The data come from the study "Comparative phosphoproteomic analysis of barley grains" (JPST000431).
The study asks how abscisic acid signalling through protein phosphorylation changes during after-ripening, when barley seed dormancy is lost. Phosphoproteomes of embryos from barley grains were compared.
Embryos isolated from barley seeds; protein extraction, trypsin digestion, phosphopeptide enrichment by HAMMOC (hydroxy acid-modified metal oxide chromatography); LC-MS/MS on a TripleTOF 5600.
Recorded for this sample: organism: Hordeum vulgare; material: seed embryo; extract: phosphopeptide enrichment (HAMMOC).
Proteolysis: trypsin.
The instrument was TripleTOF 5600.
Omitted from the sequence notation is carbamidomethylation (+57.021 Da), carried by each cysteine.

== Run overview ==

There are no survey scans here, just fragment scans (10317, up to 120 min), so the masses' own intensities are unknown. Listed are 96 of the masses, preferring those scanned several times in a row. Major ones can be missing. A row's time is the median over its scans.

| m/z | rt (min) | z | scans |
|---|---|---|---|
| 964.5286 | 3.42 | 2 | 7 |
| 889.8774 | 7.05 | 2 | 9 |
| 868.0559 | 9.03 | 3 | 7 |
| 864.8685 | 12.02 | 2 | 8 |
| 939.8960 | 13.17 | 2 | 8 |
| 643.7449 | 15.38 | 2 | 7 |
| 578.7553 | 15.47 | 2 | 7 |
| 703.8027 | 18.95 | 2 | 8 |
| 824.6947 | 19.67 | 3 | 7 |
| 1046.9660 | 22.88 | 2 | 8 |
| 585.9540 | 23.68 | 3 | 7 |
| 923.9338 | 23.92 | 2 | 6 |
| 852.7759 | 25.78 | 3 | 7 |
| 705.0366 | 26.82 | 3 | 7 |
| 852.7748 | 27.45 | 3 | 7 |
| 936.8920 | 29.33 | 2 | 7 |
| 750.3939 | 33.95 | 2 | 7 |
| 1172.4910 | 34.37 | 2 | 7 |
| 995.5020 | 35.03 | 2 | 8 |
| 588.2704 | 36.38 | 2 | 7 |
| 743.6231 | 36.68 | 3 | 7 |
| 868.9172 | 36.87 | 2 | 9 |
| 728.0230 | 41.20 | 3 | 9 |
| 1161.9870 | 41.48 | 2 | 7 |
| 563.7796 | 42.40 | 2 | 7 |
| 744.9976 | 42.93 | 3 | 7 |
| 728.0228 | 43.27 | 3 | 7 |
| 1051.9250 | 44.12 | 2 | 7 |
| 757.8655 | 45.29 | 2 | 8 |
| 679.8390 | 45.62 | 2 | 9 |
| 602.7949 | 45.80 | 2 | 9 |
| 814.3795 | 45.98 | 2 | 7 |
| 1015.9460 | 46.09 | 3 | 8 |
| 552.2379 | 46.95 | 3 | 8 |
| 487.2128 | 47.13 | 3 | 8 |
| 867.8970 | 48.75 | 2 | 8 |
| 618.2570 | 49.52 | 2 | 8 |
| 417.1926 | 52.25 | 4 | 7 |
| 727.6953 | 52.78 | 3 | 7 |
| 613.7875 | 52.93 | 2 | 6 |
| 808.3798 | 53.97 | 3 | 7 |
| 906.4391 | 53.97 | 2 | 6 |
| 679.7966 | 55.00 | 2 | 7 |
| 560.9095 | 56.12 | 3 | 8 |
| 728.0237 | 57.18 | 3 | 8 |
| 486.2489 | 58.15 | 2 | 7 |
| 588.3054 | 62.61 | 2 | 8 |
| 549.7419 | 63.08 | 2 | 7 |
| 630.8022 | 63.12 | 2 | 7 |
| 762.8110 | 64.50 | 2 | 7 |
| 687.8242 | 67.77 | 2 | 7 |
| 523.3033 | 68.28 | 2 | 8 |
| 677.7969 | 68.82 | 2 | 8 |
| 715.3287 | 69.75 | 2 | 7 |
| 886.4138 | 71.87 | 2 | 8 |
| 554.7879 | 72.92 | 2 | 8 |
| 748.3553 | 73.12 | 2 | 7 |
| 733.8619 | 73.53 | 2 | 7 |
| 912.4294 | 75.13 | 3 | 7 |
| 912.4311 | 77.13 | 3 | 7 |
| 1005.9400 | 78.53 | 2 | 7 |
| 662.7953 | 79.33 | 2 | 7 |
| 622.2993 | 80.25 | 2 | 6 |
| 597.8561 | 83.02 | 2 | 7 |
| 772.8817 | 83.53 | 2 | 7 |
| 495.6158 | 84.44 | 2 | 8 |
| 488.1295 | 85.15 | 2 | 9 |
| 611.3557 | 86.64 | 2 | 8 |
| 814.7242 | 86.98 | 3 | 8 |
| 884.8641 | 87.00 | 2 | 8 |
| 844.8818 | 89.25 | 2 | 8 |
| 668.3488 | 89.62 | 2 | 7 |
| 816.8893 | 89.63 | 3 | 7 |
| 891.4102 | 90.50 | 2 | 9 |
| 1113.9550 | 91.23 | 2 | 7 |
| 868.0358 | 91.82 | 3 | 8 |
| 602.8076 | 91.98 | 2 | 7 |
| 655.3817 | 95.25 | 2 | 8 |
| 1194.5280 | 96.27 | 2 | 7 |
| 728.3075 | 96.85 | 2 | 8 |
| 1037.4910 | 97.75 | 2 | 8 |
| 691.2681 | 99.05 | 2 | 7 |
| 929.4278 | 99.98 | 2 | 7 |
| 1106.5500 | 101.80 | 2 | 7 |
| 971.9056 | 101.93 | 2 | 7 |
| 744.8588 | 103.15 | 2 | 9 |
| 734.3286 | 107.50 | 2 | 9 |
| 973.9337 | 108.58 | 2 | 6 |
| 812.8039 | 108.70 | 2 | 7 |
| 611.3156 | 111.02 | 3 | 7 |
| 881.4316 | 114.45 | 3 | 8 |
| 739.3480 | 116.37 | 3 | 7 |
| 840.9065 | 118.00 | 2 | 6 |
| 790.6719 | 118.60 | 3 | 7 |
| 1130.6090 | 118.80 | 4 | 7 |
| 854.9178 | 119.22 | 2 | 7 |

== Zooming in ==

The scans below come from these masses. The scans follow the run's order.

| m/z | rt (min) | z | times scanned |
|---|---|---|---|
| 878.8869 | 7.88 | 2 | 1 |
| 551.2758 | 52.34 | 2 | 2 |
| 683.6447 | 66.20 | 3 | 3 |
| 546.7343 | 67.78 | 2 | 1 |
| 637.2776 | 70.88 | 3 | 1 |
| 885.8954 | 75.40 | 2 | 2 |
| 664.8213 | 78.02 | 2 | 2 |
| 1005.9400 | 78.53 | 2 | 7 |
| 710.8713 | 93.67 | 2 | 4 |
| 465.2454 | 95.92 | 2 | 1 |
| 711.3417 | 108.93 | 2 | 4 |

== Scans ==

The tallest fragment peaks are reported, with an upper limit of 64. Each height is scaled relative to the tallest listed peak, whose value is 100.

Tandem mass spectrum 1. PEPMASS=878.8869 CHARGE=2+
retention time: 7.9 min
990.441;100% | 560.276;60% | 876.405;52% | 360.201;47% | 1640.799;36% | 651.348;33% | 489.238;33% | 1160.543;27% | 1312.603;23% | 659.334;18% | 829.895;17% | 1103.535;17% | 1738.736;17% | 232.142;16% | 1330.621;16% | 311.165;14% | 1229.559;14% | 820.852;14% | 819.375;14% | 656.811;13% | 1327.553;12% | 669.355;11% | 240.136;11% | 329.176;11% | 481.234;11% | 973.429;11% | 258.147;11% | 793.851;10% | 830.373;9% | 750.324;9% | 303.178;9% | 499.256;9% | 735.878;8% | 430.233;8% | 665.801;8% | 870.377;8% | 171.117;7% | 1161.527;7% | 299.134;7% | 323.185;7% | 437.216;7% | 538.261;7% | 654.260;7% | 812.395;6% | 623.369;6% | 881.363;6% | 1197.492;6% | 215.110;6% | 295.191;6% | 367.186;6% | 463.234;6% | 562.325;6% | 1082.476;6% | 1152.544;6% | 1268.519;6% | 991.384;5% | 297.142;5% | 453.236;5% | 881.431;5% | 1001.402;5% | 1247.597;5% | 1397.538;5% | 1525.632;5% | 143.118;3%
Fragment annotation: 232.142 y2 +GR, 303.178 y3 +A, 360.201 y4 +G, 489.238 y5 +E, 560.276 y6 +A, 659.334 y7 +V, 819.375 y8 +C, 876.405 y9 +G, 990.441 y10 +N, 1103.535 y11 +I, 1160.543 y12 +G, 1327.553 y13 +S(ph), 750.324 y15++ +AT, 793.851 y16++ +S, 258.147 b3 +GIS, 329.176 b4 +A, 430.233 b5 +T, 654.260 b7 +S(ph)G, 881.363 b9 +IN, 1197.492 b12 +GCV, 1268.519 b13 +A, 1525.632 b16 +EGA, 215.110 y2-NH3, 973.429 y10-NH3, 1229.559 y13-H3PO4, 1330.621 y14-H3PO4, 665.801 y14-H3PO4++, 240.136 b3-H2O, 499.256 b6-H3PO4, 669.355 b8-H3PO4, 143.118 a2, 829.895 prec-H3PO4++, 870.377 prec-NH3++
Match: GISATS(ph)GINGCVAEGAGR
Certainty: 0.98

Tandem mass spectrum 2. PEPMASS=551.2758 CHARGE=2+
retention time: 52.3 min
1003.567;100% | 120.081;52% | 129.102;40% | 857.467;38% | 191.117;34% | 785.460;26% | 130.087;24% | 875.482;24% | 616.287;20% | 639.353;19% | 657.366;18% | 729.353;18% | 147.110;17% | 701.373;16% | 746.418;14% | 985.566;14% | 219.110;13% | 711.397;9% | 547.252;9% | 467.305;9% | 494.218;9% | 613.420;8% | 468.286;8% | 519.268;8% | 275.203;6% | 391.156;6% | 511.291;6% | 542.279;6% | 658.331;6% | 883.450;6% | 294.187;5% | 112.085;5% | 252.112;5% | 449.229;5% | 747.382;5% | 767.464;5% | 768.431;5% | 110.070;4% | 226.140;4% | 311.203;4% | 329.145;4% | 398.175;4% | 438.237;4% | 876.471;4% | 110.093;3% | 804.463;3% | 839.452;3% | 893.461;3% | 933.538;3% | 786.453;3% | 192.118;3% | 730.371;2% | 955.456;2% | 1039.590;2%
Fragment annotation: 147.110 y1 +K, 275.203 y2 +K, 711.397 y5 +RS(ph)L, 883.450 y7 +GD, 219.110 b2 +AF, 391.156 b4 +GD, 547.252 b5 +R, 955.456 b8 +S(ph)LK, 129.102 y1-H2O, 130.087 y1-NH3, 613.420 y5-H3PO4, 785.460 y7-H3PO4, 616.287 b6-H3PO4, 729.353 b7-H3PO4, 857.467 b8-H3PO4, 191.117 a2, 542.279 prec-H2O++, 112.085 imm(R-NH3), 120.081 imm(F), 192.118 a2 M+1
Match: AFGDRS(ph)LKK
Certainty: 0.99

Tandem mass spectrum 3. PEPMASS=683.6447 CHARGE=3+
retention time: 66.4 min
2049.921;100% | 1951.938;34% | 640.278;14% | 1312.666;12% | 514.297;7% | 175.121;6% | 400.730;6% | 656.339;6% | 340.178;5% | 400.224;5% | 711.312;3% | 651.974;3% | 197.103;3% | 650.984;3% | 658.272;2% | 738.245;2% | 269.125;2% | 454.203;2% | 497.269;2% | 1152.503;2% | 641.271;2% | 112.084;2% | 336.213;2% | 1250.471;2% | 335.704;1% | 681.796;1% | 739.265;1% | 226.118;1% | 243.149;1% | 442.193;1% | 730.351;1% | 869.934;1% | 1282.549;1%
Fragment annotation: 175.121 y1 +R, 514.297 y4 +PIE, 335.704 y5++ +R, 400.224 y6++ +E, 656.339 y11++, 738.245 b7, 1250.471 b12, 497.269 y4-NH3, 197.103 b2-NH3, 340.178 b4-H3PO4, 640.278 b7-H3PO4, 711.312 b8-H3PO4, 1152.503 b12-H3PO4, 641.271 b13-H3PO4++, 650.984 prec-H3PO4+++, 442.193 int. PTQD
Match: GRGS(ph)NADAPTQDERPIER
Certainty: 0.90

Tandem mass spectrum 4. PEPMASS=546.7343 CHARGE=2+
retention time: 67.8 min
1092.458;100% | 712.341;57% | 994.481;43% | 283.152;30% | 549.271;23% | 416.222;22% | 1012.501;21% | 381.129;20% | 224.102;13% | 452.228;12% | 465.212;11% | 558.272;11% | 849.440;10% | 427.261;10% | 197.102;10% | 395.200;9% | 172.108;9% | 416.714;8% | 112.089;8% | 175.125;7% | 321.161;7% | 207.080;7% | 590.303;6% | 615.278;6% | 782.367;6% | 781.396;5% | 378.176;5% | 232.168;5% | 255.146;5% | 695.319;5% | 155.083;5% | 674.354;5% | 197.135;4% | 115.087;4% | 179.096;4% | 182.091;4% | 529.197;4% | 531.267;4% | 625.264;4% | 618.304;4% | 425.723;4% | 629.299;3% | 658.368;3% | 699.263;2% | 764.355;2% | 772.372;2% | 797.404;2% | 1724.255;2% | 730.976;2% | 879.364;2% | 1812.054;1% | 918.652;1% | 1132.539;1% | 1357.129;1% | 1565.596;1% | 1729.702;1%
Fragment annotation: 395.200 y3 +GRY, 558.272 y4 +Y, 615.278 y5 +G, 712.341 y6 +P, 381.129 b3 +GRS(ph), 321.161 y2-NH3, 378.176 y3-NH3, 695.319 y6-NH3, 197.102 b2-NH3, 283.152 b3-H3PO4, 1092.458 prec, 531.267 int. PGYGR
Match: GRS(ph)PGYGRY
Certainty: 0.99

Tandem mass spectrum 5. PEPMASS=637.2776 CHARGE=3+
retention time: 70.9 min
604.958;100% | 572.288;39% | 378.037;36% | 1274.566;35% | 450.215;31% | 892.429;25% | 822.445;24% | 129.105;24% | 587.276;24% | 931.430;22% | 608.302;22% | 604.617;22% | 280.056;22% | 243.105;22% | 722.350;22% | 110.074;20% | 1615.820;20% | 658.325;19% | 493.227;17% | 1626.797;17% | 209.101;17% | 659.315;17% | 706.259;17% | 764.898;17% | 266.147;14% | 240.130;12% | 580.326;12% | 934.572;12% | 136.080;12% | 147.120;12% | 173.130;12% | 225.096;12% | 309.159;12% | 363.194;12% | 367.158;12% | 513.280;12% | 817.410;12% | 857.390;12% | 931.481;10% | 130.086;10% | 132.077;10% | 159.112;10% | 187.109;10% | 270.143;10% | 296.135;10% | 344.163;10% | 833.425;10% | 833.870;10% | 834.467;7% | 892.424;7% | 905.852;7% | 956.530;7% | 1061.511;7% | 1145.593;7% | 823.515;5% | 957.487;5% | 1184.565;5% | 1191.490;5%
Fragment annotation: 363.194 y3 +SEK, 450.215 y4 +S, 587.276 y5 +H, 658.325 y6 +A, 892.429 y8 +PH, 187.109 b2 +VS, 130.086 y1-NH3, 159.112 a2, 604.617 prec-H3PO4+++
Match: VSLS(ph)VERS(ph)PHAHSSEK
Certainty: 0.80

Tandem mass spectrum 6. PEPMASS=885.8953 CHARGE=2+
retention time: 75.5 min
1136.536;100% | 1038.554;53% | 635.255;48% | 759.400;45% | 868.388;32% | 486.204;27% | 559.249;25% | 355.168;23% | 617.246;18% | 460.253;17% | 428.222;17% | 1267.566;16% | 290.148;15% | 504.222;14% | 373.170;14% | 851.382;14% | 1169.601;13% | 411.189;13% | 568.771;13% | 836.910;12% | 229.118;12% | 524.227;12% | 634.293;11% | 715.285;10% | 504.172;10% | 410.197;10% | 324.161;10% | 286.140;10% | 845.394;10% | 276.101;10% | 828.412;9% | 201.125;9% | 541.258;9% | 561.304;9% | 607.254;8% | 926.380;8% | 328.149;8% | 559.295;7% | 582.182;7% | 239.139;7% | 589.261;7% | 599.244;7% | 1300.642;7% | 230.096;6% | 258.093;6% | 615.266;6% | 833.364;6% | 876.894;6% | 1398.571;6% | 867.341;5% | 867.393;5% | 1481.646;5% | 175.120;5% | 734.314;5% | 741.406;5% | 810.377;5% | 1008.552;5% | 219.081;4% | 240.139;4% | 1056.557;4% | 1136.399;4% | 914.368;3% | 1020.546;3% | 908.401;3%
Fragment annotation: 175.120 y1 +R, 290.148 y2 +D, 460.253 y4 +AV, 561.304 y5 +T, 759.400 y7 +PT, 1136.536 y10 +PLS(ph), 568.771 y10++, 1267.566 y11 +M, 634.293 y11++, 229.118 b2 +DL, 286.140 b3 +G, 373.170 b4 +S, 504.222 b5 +M, 635.255 b6 +M, 845.394 b8 +PL, 1481.646 b14, 828.412 y8-H3PO4, 908.401 y8-H2O, 1038.554 y10-H3PO4, 1169.601 y11-H3PO4, 1300.642 y12-H3PO4, 734.314 y13-H2O++, 355.168 b4-H2O, 486.204 b5-H2O, 617.246 b6-H2O, 201.125 a2, 836.910 prec-H3PO4++, 876.894 prec-H2O++, 219.081 int. SM, 258.093 int. GSM-H2O, 276.101 int. GSM
Match: DLGSMMPLS(ph)PTTAVDR
Certainty: 0.99

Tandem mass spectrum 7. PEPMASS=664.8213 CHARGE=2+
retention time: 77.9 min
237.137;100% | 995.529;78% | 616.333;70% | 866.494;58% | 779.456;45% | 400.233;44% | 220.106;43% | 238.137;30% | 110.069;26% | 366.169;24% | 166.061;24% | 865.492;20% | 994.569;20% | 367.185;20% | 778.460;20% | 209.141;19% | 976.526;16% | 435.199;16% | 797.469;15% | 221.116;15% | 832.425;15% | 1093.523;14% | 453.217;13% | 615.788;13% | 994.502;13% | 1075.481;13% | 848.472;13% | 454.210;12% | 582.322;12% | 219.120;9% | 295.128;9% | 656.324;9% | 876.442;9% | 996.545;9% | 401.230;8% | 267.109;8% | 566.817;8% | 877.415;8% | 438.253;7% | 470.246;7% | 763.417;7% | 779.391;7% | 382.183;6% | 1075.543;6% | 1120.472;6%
Fragment annotation: 400.233 y3 +PQR, 779.391 y6 +VLS(ph), 876.442 y7 +P, 237.137 b2 +VH, 453.217 b4 +ES, 778.460 y7-H3PO4, 865.492 y8-H3PO4, 1075.481 y9-NH3, 435.199 b4-H2O, 209.141 a2
Match: VHESPVLS(ph)PQR
Certainty: 0.99

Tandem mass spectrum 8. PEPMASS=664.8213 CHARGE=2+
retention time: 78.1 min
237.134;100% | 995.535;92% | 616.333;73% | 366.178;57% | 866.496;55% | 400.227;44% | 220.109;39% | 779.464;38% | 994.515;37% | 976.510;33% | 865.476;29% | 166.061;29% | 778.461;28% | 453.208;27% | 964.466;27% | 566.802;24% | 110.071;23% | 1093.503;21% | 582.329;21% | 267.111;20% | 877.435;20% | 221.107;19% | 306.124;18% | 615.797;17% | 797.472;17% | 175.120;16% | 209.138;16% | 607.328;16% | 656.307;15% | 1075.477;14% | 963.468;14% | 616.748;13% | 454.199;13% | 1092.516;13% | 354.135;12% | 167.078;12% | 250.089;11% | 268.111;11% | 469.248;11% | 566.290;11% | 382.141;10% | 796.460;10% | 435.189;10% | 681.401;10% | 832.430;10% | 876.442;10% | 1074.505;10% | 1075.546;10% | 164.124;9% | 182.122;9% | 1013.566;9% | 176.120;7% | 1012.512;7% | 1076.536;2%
The same precursor as scan 7 and at about the same time. Shared peaks include that scan's b2, b4, y3 and y7.
Fragment annotation: 175.120 y1 +R, 400.227 y3 +PQ, 876.442 y7, 963.468 y8 +S, 1092.516 y9 +E, 237.134 b2 +VH, 366.178 b3 +E, 453.208 b4 +S, 469.248 y4-H3PO4, 582.329 y5-H3PO4, 681.401 y6-H3PO4, 778.461 y7-H3PO4, 865.476 y8-H3PO4, 994.515 y9-H3PO4, 1074.505 y9-H2O, 1075.477 y9-NH3, 566.290 y10-H3PO4++, 209.138 a2, 656.307 prec-NH3++, 267.111 int. HE, 110.071 imm(H)
Match: VHESPVLS(ph)PQR
Certainty: 0.99

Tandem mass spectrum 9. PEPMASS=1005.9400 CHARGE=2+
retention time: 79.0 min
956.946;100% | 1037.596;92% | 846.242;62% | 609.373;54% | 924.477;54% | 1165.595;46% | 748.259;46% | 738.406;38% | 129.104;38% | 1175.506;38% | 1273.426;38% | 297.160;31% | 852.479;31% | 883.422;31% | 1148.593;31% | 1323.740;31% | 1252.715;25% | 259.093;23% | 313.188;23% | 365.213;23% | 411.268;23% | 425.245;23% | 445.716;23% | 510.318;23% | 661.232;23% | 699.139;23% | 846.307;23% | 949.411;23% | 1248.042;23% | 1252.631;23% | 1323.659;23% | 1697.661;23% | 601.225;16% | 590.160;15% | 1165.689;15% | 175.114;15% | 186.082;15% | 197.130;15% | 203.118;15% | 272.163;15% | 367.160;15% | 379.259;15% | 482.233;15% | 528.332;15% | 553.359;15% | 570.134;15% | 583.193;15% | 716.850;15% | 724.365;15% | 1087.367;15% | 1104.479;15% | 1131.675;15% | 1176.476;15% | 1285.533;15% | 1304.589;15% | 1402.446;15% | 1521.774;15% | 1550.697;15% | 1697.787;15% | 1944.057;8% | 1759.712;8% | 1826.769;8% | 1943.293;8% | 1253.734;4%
Fragment annotation: 846.242 y7, 1087.367 y9 +LQ, 1273.426 y10 +W, 1697.661 y14, 186.082 b2 +NA, 609.373 b6, 738.406 b7 +E, 924.477 b8 +W, 1037.596 b9 +L, 259.093 y2-H2O, 661.232 y6-H2O, 748.259 y7-H3PO4, 1175.506 y10-H3PO4, 297.160 b3-NH3, 1148.593 b10-NH3, 1521.774 b14-H3PO4, 883.422 b16-H3PO4++, 956.946 prec-H3PO4++
Match: NAKPVVEWLQS(ph)AESDEE
Certainty: 0.65
Lower-ranked matches: NAKPVVEWLQSAES(ph)DEE, probability 0.35

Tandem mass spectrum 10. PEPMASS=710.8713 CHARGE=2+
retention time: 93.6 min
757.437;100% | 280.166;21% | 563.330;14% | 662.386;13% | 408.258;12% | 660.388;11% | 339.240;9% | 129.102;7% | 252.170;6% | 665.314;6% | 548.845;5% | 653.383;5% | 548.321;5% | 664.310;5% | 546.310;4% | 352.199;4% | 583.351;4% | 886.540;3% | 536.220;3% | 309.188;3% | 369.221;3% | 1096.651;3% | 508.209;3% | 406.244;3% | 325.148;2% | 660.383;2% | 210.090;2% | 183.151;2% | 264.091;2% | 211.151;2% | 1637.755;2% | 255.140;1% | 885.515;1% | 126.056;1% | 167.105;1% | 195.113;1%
Fragment annotation: 369.221 y3 +PPR, 563.330 y5 +PP, 660.383 y6 +P, 757.437 y7 +P, 885.515 y8 +K, 536.220 b5, 664.310 b6 +K, 352.199 y3-NH3, 546.310 y5-NH3, 325.148 b4-H3PO4, 195.113 int. PP, 339.240 int. PLK
Match: ASS(ph)PLKPPPPPPR
Certainty: 0.70
Lower-ranked matches: AS(ph)SPLKPPPPPPR, probability 0.30

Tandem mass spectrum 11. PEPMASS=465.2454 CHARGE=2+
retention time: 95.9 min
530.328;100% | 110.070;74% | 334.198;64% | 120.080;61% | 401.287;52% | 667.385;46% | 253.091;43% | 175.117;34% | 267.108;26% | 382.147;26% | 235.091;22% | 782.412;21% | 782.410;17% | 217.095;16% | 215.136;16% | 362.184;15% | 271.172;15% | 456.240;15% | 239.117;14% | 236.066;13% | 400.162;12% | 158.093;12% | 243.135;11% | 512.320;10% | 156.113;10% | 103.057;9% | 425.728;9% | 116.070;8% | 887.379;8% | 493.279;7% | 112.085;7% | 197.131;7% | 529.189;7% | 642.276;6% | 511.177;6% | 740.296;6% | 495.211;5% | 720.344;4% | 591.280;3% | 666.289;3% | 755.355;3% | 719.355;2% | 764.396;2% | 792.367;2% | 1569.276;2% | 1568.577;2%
Fragment annotation: 175.117 y1 +R, 401.287 y3 +LI, 530.328 y4 +E, 667.385 y5 +H, 334.198 y5++, 782.412 y6 +D, 400.162 b3 +FDH, 642.276 b5 +EL, 158.093 y1-NH3, 271.172 y2-NH3, 512.320 y4-H2O, 764.396 y6-H2O, 382.147 b3-H2O, 456.240 prec-H2O++, 215.136 int. EL-CO, 243.135 int. EL, 253.091 int. DH, 267.108 int. HE, 110.070 imm(H), 112.085 imm(R-NH3), 120.080 imm(F)
Match: FDHELIR
Certainty: 0.99

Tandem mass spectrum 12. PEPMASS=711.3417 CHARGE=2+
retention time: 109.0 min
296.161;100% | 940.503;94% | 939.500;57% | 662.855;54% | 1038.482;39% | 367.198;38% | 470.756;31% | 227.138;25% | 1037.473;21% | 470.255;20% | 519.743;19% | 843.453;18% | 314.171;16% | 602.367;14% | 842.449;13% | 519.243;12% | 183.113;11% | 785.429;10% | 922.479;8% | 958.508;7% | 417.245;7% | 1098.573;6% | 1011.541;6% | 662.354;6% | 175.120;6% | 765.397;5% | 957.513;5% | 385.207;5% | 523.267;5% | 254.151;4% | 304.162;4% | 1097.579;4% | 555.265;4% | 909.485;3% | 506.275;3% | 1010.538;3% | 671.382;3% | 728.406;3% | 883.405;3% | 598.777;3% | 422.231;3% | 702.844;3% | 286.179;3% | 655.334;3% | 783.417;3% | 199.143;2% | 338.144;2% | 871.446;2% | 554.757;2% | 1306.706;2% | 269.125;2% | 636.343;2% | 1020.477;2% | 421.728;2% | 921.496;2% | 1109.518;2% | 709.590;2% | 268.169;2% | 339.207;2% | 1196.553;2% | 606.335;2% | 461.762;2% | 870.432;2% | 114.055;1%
Fragment annotation: 175.120 y1 +R, 304.162 y2 +E, 417.245 y3 +I, 602.367 y5 +GK, 883.405 y8 +GGS(ph), 1037.473 y10 +PG, 519.243 y10++, 554.757 y11++ +A, 114.055 b1 +(ac)-A, 227.138 b2 +L, 314.171 b3 +S, 385.207 b4 +A, 671.382 y6-H3PO4, 728.406 y7-H3PO4, 785.429 y8-H3PO4, 842.449 y9-H3PO4, 421.728 y9-H3PO4++, 939.500 y10-H3PO4, 470.255 y10-H3PO4++, 1010.538 y11-H3PO4, 1097.579 y12-H3PO4, 296.161 b3-H2O, 367.198 b4-H2O, 199.143 a2, 286.179 a3, 662.354 prec-H3PO4++, 269.125 int. PGGG
Match: (ac)-ALSAPGGGS(ph)GKIER
Certainty: 0.99

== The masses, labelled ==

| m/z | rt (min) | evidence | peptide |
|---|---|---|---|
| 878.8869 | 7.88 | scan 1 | GISATS(ph)GINGCVAEGAGR |
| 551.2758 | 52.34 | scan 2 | AFGDRS(ph)LKK |
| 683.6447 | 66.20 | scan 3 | GRGS(ph)NADAPTQDERPIER |
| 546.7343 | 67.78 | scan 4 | GRS(ph)PGYGRY |
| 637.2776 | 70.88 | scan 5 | VSLS(ph)VERS(ph)PHAHSSEK (uncertain) |
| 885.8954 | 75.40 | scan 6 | DLGSMMPLS(ph)PTTAVDR |
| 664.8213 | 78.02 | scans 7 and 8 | VHESPVLS(ph)PQR |
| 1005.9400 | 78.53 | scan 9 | NAKPVVEWLQS(ph)AESDEE (site uncertain) |
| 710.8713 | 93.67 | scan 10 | ASS(ph)PLKPPPPPPR (site uncertain) |
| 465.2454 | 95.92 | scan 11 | FDHELIR |
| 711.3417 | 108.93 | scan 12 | (ac)-ALSAPGGGS(ph)GKIER |